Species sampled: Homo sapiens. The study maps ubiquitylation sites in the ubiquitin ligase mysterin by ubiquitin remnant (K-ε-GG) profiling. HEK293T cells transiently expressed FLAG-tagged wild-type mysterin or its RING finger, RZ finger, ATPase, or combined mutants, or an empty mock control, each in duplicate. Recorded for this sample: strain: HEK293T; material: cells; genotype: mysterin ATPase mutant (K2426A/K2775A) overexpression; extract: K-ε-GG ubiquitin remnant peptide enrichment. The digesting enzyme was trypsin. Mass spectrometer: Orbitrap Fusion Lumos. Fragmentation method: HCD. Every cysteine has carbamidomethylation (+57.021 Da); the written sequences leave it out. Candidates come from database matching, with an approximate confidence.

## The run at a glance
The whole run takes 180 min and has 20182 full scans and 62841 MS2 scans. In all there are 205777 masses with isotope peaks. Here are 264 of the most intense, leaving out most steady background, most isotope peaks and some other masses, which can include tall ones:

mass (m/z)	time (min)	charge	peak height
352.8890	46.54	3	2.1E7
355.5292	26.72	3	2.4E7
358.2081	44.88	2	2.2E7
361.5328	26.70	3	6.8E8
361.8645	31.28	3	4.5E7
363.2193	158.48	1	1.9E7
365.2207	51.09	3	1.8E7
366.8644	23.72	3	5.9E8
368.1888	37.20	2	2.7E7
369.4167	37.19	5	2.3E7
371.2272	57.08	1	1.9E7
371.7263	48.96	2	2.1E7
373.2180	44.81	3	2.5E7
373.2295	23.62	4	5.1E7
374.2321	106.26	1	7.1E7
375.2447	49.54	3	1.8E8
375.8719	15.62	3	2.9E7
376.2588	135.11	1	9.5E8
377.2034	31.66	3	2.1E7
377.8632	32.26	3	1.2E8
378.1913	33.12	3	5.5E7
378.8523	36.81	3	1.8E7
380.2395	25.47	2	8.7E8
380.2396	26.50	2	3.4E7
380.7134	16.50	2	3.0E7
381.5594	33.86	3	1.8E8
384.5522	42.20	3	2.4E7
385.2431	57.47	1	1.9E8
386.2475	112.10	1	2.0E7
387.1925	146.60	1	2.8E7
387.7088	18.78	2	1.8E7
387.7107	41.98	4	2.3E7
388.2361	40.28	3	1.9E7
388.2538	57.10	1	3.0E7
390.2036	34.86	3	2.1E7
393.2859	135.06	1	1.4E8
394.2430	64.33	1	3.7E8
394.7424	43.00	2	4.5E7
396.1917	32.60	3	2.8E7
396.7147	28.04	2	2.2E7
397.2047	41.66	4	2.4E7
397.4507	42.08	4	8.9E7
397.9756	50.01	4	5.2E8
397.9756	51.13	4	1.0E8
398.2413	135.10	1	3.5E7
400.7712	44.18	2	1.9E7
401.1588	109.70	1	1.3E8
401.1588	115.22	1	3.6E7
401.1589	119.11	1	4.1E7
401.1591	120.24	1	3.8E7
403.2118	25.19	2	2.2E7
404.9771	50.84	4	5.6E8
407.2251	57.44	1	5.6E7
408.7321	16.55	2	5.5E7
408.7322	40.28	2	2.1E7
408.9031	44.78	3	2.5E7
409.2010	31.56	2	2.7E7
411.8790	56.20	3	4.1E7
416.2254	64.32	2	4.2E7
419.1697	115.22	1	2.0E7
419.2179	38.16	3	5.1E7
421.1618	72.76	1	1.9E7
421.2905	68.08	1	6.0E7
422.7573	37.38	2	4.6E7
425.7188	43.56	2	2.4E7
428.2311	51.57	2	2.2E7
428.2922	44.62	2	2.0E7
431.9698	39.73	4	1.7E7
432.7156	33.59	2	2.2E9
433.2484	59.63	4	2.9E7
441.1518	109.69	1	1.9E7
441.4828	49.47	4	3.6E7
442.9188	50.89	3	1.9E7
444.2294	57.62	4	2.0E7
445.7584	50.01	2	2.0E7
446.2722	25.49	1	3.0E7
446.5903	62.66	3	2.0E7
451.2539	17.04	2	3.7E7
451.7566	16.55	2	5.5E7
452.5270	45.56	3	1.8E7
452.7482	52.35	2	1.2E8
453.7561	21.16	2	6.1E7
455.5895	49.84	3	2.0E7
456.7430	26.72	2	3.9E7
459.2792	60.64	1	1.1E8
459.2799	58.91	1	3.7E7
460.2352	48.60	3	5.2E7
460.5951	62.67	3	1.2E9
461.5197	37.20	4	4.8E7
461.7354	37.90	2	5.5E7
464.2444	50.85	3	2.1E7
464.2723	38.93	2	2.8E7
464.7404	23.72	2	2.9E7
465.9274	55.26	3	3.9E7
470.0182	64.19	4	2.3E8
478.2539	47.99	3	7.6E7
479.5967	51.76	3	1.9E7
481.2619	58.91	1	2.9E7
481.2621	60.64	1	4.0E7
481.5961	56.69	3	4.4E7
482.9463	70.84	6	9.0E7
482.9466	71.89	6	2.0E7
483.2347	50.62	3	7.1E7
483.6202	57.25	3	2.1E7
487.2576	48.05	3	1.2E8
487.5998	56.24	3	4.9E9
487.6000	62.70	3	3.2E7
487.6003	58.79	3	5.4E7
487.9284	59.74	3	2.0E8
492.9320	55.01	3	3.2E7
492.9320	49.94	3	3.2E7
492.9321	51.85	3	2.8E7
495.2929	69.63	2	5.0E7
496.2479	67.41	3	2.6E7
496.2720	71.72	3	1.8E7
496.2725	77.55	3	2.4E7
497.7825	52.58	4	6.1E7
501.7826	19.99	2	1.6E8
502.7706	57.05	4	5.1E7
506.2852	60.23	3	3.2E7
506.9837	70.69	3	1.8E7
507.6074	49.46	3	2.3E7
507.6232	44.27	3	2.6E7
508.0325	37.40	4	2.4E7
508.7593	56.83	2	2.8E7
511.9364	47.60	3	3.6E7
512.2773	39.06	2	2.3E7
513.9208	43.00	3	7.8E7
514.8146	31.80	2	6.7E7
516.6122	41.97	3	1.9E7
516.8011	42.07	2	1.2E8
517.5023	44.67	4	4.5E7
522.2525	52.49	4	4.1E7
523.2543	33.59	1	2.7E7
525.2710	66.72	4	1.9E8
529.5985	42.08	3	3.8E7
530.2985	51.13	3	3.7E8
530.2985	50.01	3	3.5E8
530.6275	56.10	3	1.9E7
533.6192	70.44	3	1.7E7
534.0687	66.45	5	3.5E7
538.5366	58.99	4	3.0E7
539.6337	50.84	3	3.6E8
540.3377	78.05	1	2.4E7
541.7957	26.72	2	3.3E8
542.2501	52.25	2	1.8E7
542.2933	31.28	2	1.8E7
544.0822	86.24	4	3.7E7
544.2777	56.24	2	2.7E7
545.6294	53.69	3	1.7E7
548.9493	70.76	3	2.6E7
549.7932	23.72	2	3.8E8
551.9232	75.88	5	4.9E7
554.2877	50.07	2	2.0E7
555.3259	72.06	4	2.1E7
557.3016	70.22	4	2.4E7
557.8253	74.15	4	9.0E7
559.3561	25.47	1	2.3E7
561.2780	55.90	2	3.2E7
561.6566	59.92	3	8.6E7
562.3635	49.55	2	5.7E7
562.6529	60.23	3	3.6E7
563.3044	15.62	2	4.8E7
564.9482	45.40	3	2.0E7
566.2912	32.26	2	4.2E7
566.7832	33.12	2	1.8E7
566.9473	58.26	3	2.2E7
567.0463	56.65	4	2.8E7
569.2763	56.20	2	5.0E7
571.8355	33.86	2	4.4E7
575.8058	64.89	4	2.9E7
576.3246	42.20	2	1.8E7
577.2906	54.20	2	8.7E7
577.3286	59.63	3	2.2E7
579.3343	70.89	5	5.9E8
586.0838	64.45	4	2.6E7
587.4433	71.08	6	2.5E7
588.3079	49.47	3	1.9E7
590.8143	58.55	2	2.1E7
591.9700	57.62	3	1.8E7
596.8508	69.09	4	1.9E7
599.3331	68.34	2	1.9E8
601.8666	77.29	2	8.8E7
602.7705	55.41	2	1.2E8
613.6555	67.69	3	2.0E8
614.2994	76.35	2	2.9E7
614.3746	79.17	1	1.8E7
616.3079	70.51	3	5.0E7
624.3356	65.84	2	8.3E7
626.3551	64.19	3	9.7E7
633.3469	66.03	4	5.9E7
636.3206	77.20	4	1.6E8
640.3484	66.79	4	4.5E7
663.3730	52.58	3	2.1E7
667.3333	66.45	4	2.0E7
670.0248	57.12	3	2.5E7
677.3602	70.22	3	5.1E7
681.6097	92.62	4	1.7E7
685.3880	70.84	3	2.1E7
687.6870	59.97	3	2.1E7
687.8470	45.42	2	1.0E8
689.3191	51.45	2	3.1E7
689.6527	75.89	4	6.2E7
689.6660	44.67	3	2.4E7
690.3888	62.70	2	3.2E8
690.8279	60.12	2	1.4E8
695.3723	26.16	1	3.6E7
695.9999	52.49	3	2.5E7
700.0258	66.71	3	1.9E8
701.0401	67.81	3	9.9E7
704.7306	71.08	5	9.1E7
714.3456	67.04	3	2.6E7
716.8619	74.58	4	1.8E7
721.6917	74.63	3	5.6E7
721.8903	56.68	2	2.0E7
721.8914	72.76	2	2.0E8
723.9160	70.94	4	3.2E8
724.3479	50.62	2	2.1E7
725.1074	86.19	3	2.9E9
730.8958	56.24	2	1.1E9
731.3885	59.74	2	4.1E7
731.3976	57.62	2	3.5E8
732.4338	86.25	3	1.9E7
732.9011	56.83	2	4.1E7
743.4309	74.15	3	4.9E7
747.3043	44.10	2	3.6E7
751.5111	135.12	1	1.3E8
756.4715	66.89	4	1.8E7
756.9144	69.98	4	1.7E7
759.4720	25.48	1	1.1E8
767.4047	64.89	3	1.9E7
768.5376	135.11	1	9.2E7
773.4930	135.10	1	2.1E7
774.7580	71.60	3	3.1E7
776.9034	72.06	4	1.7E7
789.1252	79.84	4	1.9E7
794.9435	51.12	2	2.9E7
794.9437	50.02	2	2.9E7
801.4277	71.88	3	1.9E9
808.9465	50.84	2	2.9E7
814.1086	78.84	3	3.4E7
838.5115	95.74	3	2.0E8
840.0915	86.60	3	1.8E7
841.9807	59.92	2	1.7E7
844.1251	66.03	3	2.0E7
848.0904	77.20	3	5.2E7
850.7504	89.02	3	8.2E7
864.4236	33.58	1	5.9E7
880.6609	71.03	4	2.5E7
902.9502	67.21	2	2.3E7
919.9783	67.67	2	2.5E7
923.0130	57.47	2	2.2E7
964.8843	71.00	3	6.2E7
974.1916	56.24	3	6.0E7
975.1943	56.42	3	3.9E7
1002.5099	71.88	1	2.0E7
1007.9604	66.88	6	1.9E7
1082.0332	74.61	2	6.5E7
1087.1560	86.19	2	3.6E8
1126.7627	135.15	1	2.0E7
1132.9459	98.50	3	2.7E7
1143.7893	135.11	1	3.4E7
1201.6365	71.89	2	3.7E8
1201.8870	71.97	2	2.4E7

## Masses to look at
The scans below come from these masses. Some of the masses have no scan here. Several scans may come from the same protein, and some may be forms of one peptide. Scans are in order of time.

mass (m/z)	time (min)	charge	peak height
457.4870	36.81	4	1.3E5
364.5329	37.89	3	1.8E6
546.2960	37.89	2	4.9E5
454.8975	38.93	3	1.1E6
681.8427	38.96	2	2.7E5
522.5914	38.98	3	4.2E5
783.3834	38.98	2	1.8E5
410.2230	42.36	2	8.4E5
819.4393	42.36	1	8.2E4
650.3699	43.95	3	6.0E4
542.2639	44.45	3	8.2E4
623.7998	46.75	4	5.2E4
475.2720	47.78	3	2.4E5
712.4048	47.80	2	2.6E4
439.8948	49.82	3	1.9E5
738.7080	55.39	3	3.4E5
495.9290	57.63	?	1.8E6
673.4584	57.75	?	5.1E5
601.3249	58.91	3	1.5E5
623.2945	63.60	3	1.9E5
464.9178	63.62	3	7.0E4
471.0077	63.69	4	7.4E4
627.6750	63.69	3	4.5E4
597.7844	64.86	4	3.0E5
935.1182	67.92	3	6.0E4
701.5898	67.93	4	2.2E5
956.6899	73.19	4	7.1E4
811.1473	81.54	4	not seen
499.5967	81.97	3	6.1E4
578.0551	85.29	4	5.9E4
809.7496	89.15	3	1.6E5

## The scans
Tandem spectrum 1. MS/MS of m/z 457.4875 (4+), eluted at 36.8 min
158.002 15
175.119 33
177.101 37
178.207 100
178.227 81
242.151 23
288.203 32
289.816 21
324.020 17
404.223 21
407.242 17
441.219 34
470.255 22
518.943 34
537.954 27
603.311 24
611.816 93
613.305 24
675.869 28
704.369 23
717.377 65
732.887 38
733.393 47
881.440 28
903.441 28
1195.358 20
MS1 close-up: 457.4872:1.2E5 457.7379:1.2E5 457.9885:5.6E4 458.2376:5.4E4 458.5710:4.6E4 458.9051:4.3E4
Suggested sequence: ASGFK(gg)GQRPETLHER (0.90)
Identified fragments: 175.119 [y(1)], 441.219 [y(3)], 881.440 [y(7)], 611.816 [y(10)++], 732.887 [y(11)++], 537.954 [y(12)+++], 733.393 [y(11)++ M+1]

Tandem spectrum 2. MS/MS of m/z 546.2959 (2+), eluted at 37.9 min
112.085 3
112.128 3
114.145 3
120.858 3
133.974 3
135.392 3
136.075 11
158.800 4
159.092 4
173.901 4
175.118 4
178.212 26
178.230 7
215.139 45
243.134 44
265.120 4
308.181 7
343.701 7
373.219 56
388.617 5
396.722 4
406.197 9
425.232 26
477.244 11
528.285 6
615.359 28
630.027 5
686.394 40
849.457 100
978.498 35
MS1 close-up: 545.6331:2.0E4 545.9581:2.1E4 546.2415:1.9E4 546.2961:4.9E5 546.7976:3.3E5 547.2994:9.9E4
Suggested sequence: IEYAK(gg)PTR (0.99)
Identified fragments: 175.118 [y(1)], 373.219 [y(3)], 615.359 [y(4)], 308.181 [y(4)++], 686.394 [y(5)], 343.701 [y(5)++], 849.457 [y(6)], 425.232 [y(6)++], 978.498 [y(7)], 243.134 [b(2)], 406.197 [b(3)], 215.139 [a(2)], 477.244 [int. YAK(gg)], 136.075 [Imm-Y]

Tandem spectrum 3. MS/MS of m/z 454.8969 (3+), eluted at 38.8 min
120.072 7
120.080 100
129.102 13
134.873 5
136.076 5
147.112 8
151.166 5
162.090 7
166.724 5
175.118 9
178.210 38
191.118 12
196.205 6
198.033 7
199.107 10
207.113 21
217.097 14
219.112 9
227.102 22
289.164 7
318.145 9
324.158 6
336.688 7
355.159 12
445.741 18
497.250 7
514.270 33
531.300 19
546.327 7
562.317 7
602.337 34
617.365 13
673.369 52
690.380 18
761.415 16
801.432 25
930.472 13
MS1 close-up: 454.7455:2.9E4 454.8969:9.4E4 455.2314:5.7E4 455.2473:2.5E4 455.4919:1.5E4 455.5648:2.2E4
Suggested sequence: FSTPEQAAK(gg)NR (0.99)
Identified fragments: 175.118 [y(1)], 289.164 [y(2)], 531.300 [y(3)], 602.337 [y(4)], 673.369 [y(5)], 801.432 [y(6)], 930.472 [y(7)], 514.270 [y(8)++], 217.097 [b(2)-H2O], 318.145 [b(3)-H2O], 207.113 [a(2)], 199.107 [int. TP], 227.102 [int. PE], 355.159 [int. PEQ], 120.080 [Imm-F]

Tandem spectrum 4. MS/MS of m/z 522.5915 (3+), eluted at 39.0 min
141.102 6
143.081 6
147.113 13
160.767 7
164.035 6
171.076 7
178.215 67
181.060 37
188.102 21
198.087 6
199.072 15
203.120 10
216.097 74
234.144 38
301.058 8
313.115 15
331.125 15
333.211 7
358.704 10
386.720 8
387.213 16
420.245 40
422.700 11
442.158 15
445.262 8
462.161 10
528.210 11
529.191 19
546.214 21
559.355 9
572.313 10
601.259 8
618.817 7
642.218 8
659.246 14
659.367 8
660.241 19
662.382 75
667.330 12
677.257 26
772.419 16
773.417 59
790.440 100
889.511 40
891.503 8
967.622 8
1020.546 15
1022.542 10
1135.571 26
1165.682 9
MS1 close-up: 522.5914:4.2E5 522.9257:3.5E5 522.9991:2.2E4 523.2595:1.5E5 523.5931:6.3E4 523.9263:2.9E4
Suggested sequence: SQNTDMVQK(gg)SVSK (0.99)
Identified fragments: 147.113 [y(1)], 234.144 [y(2)], 333.211 [y(3)], 420.245 [y(4)], 662.382 [y(5)], 790.440 [y(6)], 889.511 [y(7)], 445.262 [y(7)++], 1020.546 [y(8)], 1135.571 [y(9)], 618.817 [y(10)++], 216.097 [b(2)], 546.214 [b(5)], 677.257 [b(6)], 772.419 [y(6)-H2O], 773.417 [y(6)-NH3], 386.720 [y(6)-H2O++], 387.213 [y(6)-NH3++], 667.330 [y(11)-NH3++], 198.087 [b(2)-H2O], 199.072 [b(2)-NH3], 313.115 [b(3)-NH3], 528.210 [b(5)-H2O], 529.191 [b(5)-NH3], 659.246 [b(6)-H2O], 188.102 [a(2)], 331.125 [int. NTD], 462.161 [int. NTDM]

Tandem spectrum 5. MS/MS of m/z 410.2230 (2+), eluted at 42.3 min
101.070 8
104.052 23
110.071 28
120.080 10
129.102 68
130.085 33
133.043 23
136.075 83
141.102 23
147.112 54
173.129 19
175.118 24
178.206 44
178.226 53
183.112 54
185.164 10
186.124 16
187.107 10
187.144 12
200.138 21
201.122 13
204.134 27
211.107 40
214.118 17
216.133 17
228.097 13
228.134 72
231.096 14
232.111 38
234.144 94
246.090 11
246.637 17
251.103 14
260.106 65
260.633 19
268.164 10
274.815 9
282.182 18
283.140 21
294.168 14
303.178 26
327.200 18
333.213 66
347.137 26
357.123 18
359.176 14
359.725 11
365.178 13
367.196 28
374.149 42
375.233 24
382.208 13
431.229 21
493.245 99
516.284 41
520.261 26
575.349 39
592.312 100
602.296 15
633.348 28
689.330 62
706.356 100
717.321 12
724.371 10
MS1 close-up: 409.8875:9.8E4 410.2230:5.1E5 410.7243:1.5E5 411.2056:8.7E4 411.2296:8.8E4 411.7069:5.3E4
Suggested sequence: LNVCVSK (0.99)
Identified fragments: 147.112 [y(1)], 234.144 [y(2)], 333.213 [y(3)], 493.245 [y(4)], 592.312 [y(5)], 706.356 [y(6)], 228.134 [b(2)], 327.200 [b(3)], 129.102 [y(1)-H2O], 130.085 [y(1)-NH3], 216.133 [y(2)-H2O], 689.330 [y(6)-NH3], 211.107 [b(2)-NH3], 200.138 [a(2)], 347.137 [int. CVS], 359.176 [int. VCV], 374.149 [int. NVC], 133.043 [Imm-C(cam)]

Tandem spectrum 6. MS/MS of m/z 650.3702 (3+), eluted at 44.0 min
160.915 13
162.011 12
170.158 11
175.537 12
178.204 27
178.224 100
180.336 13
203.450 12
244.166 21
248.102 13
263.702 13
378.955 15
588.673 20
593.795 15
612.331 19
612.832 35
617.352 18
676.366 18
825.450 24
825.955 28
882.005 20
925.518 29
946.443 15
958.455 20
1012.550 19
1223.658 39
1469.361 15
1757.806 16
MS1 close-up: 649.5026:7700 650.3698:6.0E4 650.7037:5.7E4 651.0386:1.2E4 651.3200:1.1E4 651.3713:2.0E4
Suggested sequence: VSLANLKPNPGSK(gg)KPER (0.50) or VSLANLKPNPGSKK(gg)PER (0.40)
Identified fragments (top candidate): 1012.550 [y(8)], 1223.658 [y(10)], 612.331 [y(10)++], 676.366 [y(11)++], 825.450 [y(14)++], 882.005 [y(15)++], 925.518 [y(16)++], 825.955 [y(14)++ M+1]

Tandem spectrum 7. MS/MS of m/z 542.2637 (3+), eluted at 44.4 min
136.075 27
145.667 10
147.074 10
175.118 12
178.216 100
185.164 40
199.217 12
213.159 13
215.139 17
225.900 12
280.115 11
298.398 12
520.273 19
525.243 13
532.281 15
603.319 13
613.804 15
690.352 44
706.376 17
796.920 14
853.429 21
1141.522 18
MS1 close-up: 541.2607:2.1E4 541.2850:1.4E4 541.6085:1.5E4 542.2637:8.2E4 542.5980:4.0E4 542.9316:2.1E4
Suggested sequence: IEQIQCYSAK(gg)DR (0.99)
Identified fragments: 175.118 [y(1)], 532.281 [y(3)], 603.319 [y(4)], 690.352 [y(5)], 853.429 [y(6)], 1141.522 [y(8)], 215.139 [a(2)], 136.075 [Imm-Y]

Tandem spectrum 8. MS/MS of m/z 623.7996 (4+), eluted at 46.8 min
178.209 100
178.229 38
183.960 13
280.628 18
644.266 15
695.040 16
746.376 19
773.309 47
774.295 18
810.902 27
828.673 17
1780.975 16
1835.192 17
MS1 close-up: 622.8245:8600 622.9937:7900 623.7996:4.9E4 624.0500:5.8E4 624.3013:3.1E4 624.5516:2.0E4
Suggested sequence: RGEGEDEVEEESTALQK(gg)TDKK (0.30) or RGEGEDEVEEESTALQKTDK(gg)K (0.25)
Identified fragments (top candidate): 746.376 [y(12)++], 810.902 [y(13)++], 644.266 [b(6)], 773.309 [b(7)]

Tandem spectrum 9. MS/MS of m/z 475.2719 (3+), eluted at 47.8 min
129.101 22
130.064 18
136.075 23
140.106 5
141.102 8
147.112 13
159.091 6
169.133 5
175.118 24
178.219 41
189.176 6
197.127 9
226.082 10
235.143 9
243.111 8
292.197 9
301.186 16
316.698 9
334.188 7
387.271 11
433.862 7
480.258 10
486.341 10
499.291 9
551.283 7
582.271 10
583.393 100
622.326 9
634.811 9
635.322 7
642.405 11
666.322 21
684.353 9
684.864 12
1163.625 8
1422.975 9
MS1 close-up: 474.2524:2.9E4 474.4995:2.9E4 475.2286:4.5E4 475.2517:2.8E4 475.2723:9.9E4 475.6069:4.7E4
Suggested sequence: ENINQK(gg)PVVLR (0.90)
Identified fragments: 175.118 [y(1)], 387.271 [y(3)], 486.341 [y(4)], 583.393 [y(5)], 292.197 [y(5)++], 226.082 [b(2)-H2O]

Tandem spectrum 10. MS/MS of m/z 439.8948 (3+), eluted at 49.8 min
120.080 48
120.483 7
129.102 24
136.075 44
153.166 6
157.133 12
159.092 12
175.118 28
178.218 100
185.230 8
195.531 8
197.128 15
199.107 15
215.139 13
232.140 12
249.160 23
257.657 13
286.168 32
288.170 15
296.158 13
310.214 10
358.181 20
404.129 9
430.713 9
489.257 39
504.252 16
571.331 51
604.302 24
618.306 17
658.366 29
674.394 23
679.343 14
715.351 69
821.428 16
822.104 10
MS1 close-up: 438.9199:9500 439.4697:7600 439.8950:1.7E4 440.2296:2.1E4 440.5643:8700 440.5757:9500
Suggested sequence: FNK(gg)VPEWQR (0.99)
Identified fragments: 175.118 [y(1)], 489.257 [y(3)], 618.306 [y(4)], 715.351 [y(5)], 358.181 [y(5)++], 504.252 [b(3)], 120.080 [Imm-F], 159.092 [Imm-W]

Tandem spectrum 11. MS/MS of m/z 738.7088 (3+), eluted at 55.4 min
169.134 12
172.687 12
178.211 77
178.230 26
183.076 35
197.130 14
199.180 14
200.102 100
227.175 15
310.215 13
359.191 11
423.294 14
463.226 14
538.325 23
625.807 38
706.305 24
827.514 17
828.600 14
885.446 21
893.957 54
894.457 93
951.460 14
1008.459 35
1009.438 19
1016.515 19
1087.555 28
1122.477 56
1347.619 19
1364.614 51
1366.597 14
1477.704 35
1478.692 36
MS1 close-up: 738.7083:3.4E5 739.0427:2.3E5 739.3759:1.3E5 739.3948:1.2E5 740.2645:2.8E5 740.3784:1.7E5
Suggested sequence: AQIDPVLLK(gg)NSSQQDNSSR (0.90)
Identified fragments: 463.226 [y(4)], 706.305 [y(6)], 1122.477 [y(10)], 1364.614 [y(11)], 1477.704 [y(12)], 893.957 [y(15)++], 951.460 [y(16)++], 200.102 [b(2)], 885.446 [y(15)-NH3++], 183.076 [b(2)-NH3], 169.134 [int. PV-CO], 197.130 [int. PV], 199.180 [int. LL-CO], 227.175 [int. LL], 423.294 [int. PVLL], 894.457 [y(15)++ M+1]

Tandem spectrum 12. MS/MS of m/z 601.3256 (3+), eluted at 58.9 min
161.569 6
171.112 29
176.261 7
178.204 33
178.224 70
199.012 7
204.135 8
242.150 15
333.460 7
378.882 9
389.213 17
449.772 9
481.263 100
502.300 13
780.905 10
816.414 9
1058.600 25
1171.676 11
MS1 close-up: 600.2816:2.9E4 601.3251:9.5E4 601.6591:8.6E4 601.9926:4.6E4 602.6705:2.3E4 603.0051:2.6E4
Suggested sequence: VAAAASCLSQK(gg)VLGQGK (0.90)
Identified fragments: 204.135 [y(2)], 389.213 [y(4)], 502.300 [y(5)], 1058.600 [y(9)], 1171.676 [y(10)], 780.905 [y(14)++], 816.414 [y(15)++], 171.112 [b(2)], 242.150 [b(3)]

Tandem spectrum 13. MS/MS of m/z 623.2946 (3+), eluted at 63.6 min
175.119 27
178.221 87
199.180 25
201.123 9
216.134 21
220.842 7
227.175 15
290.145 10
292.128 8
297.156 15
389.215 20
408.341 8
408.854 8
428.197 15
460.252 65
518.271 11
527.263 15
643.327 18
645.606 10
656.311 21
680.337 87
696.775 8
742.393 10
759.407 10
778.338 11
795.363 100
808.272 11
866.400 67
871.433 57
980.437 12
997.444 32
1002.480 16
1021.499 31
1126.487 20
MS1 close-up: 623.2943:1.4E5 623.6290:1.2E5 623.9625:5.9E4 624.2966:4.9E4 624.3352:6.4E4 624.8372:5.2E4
Suggested sequence: SKPGAAMVEMADGYAVDR (0.99)
Identified fragments: 175.119 [y(1)], 290.145 [y(2)], 389.215 [y(3)], 460.252 [y(4)], 680.337 [y(6)], 795.363 [y(7)], 866.400 [y(8)], 997.444 [y(9)], 1126.487 [y(10)], 778.338 [y(15)++], 216.134 [b(2)], 643.327 [b(7)], 742.393 [b(8)], 871.433 [b(9)], 1002.480 [b(10)], 292.128 [int. GYA], 297.156 [int. PGAA], 428.197 [int. PGAAM], 527.263 [int. PGAAMV]

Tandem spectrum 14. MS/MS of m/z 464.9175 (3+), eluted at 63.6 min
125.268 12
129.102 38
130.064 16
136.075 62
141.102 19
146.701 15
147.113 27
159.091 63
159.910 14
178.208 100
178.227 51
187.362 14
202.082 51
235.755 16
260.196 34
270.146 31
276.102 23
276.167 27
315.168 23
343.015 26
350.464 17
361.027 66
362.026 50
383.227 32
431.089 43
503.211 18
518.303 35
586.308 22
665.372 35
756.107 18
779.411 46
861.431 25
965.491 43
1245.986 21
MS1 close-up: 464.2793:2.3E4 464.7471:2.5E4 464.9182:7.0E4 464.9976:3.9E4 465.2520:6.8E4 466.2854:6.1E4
Suggested sequence: SNLIWNFK(gg)TR (0.99)
Identified fragments: 276.167 [y(2)], 518.303 [y(3)], 665.372 [y(4)], 779.411 [y(5)], 965.491 [y(6)], 202.082 [b(2)], 315.168 [b(3)], 159.091 [Imm-W]

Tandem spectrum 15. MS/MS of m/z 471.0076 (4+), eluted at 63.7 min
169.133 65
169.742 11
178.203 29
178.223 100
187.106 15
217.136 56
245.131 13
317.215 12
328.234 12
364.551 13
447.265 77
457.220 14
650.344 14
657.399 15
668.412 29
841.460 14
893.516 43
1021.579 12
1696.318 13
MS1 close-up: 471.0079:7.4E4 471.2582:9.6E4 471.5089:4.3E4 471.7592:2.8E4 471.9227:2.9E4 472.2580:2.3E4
Suggested sequence: LMMEK(gg)LGAPQTHLGLK (0.90)
Identified fragments: 317.215 [y(3)], 668.412 [y(6)], 893.516 [y(8)], 447.265 [y(8)++], 1021.579 [y(10)], 245.131 [b(2)], 217.136 [a(2)]

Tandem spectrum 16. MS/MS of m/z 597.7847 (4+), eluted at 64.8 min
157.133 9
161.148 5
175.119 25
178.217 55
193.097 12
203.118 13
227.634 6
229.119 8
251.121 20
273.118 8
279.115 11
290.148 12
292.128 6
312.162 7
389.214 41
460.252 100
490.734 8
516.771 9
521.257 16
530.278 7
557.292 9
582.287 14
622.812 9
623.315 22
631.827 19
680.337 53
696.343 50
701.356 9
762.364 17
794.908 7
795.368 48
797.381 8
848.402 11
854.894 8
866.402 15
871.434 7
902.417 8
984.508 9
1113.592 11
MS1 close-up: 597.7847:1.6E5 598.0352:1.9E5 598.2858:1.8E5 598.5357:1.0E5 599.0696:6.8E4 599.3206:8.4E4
Compared with scan 13, the neutral mass is about 520.25 Da heavier. The peaks in common include that scan's y(1), y(2), y(3), y(4), y(6), y(7) and y(8).
Suggested sequence: FMK(gg)SKPGAAMVEMADGYAVDR (0.80) or FMKSK(gg)PGAAMVEMADGYAVDR (0.15)
Identified fragments (top candidate): 175.119 [y(1)], 290.148 [y(2)], 389.214 [y(3)], 460.252 [y(4)], 623.315 [y(5)], 312.162 [y(5)++], 680.337 [y(6)], 795.368 [y(7)], 866.402 [y(8)], 279.115 [b(2)], 521.257 [b(3)], 516.771 [b(9)++], 582.287 [b(10)++], 631.827 [b(11)++], 696.343 [b(12)++], 797.381 [b(14)++], 854.894 [b(15)++], 273.118 [y(2)-NH3], 848.402 [y(8)-H2O], 622.812 [b(11)-H2O++], 251.121 [a(2)], 229.119 [int. VE], 292.128 [int. GYA]

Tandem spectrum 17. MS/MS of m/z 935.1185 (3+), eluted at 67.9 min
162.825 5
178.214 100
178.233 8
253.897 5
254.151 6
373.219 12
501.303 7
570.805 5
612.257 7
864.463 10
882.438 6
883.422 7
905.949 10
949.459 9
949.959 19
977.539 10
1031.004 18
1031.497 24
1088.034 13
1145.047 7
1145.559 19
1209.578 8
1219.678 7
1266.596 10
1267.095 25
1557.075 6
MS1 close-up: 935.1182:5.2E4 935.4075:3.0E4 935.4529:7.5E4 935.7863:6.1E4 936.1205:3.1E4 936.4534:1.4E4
Suggested sequence: ASLN(deam)GADIYSGCCTLK(gg)IEYAKPTR (0.90)
Identified fragments: 373.219 [y(3)], 864.463 [y(7)], 977.539 [y(8)], 1219.678 [y(9)], 905.949 [y(14)++], 949.459 [y(15)++], 1031.004 [y(16)++], 1145.047 [y(18)++], 1266.596 [y(21)++], 254.151 [b(3)-H2O], 612.257 [b(7)-H2O], 949.959 [y(15)++ M+1], 1031.497 [y(16)++ M+1], 1267.095 [y(21)++ M+1]

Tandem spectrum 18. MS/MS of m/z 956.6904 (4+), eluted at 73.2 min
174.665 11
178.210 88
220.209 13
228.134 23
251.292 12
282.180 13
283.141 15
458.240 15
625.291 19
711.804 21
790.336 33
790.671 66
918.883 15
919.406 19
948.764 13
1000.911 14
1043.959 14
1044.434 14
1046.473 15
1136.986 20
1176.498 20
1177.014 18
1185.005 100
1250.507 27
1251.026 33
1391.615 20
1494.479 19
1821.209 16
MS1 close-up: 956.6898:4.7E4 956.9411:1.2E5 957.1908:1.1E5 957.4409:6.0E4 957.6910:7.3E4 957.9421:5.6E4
Suggested sequence: LNVCVSK(gg)QPAIMPGQSYGLEDGSCSYKDFSESR (0.60)
Identified fragments: 625.291 [y(5)], 711.804 [y(12)++], 918.883 [y(16)++], 1185.005 [y(21)++], 790.336 [y(21)+++], 1250.507 [y(22)++], 228.134 [b(2)], 458.240 [b(7)++], 1176.498 [y(21)-NH3++], 282.180 [int. PAI], 283.141 [int. PGQ], 790.671 [y(21)+++ M+1]

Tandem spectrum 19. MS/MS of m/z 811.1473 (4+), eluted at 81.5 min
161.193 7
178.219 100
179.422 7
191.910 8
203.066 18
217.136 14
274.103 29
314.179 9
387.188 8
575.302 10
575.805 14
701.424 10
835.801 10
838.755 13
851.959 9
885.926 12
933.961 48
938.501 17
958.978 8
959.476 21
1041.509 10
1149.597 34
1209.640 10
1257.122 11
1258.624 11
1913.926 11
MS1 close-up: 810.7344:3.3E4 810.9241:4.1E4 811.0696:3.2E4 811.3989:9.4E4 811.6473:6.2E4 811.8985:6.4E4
Suggested sequence: SDALETLGFLNHYQM(ox)K(gg)NPNGPYPYTLK (0.60)
Identified fragments: 938.501 [y(8)], 1149.597 [y(10)], 575.302 [y(10)++], 203.066 [b(2)], 274.103 [b(3)], 387.188 [b(4)], 575.805 [y(10)++ M+1]

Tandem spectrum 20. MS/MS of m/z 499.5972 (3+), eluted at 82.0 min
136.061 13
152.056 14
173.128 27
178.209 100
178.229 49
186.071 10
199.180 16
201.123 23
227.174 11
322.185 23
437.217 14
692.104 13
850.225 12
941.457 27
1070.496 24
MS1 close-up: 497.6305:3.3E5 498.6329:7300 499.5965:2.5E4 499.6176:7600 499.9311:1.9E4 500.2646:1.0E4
Suggested sequence: LSLLEDFK(gg)DFR (0.99)
Identified fragments: 322.185 [y(2)], 437.217 [y(3)], 941.457 [y(6)], 1070.496 [y(7)], 201.123 [b(2)], 173.128 [a(2)]

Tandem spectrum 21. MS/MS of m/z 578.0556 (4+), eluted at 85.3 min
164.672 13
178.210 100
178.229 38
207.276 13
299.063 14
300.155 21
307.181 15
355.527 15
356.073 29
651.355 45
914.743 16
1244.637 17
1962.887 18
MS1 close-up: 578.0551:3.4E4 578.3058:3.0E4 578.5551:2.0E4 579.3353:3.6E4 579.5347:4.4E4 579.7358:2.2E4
Suggested sequence: LGELSDKIGSTIDDTISK(gg)FR (0.60)
Identified fragments: 651.355 [y(4)], 300.155 [b(3)]

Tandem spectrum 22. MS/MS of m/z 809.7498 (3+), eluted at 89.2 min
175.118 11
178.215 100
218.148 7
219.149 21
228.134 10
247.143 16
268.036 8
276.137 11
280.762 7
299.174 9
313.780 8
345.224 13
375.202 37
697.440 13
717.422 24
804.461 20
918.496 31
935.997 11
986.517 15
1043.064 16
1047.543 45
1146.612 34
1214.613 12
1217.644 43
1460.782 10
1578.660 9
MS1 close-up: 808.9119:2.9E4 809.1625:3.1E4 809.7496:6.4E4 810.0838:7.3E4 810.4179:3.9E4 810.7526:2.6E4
Suggested sequence: VFQVEYAMK(gg)AVENSSTAIGIR (0.99)
Identified fragments: 175.118 [y(1)], 345.224 [y(3)], 717.422 [y(7)], 804.461 [y(8)], 918.496 [y(9)], 1047.543 [y(10)], 1146.612 [y(11)], 1217.644 [y(12)], 247.143 [b(2)], 375.202 [b(3)], 219.149 [a(2)], 228.134 [int. QV]

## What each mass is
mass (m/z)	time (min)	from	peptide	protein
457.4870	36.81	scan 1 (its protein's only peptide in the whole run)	ASGFK(gg)GQRPETLHER	TMEM97 (rests on one peptide)
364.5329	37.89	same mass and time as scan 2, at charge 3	IEYAK(gg)PTR	HNRNPL
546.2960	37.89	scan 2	IEYAK(gg)PTR	HNRNPL
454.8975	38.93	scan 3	FSTPEQAAK(gg)NR	HNRNPL
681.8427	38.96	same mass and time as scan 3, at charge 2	FSTPEQAAK(gg)NR	HNRNPL
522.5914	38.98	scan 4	SQNTDMVQK(gg)SVSK	CLINT1
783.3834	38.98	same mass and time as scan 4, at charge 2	SQNTDMVQK(gg)SVSK	CLINT1
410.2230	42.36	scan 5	LNVCVSK	HNRNPL (or a close relative)
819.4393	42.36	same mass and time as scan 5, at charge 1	LNVCVSK	HNRNPL (or a close relative)
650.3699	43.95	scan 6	VSLANLKPNPGSK(gg)KPER (site uncertain)	MRPL15
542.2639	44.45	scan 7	IEQIQCYSAK(gg)DR	NUP98
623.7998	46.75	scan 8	RGEGEDEVEEESTALQK(gg)TDKK (only a guess)	RSF1, if the peptide is right
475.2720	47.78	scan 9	ENINQK(gg)PVVLR	DNAJC13
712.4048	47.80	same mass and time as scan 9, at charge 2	ENINQK(gg)PVVLR	DNAJC13
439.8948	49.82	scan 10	FNK(gg)VPEWQR	DNAJC13
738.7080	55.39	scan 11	AQIDPVLLK(gg)NSSQQDNSSR	RSF1
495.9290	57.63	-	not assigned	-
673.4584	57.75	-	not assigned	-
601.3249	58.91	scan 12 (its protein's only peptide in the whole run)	VAAAASCLSQK(gg)VLGQGK	CCNB2 (rests on one peptide)
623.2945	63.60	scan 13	SKPGAAMVEMADGYAVDR	HNRNPL
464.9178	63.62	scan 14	SNLIWNFK(gg)TR	DNAJC13
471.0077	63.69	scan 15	LMMEK(gg)LGAPQTHLGLK	EFHD2 (or a close relative)
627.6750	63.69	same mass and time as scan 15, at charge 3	LMMEK(gg)LGAPQTHLGLK	EFHD2 (or a close relative)
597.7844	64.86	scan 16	FMK(gg)SKPGAAMVEMADGYAVDR (site uncertain)	HNRNPL
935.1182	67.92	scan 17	ASLN(deam)GADIYSGCCTLK(gg)IEYAKPTR	HNRNPL
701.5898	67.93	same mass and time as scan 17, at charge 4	ASLN(deam)GADIYSGCCTLK(gg)IEYAKPTR	HNRNPL
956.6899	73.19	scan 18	LNVCVSK(gg)QPAIMPGQSYGLEDGSCSYKDFSESR (uncertain)	HNRNPL, if the peptide is right
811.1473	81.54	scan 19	SDALETLGFLNHYQM(ox)K(gg)NPNGPYPYTLK (uncertain)	HNRNPL, if the peptide is right
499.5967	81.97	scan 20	LSLLEDFK(gg)DFR	CEP128
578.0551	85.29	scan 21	LGELSDKIGSTIDDTISK(gg)FR (uncertain)	CLINT1, if the peptide is right
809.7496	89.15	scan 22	VFQVEYAMK(gg)AVENSSTAIGIR	PSMA3

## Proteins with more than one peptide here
- Scans 2, 3, 5, 13, 16 and 17: 6 peptides of Heterogeneous nuclear ribonucleoprotein L (HNRNPL, P14866). These scans cover residues 249-272, 414-434, 449-455 and 485-495 of its 589 residues. 1 of the peptides could also come from a close relative. Scans 18 and 19 may belong here too.
- Scans 9, 10 and 14: 3 peptides of DnaJ homolog subfamily C member 13 (DNAJC13, O75165). These scans cover residues 694-702, 736-746 and 772-781 of its 2243 residues.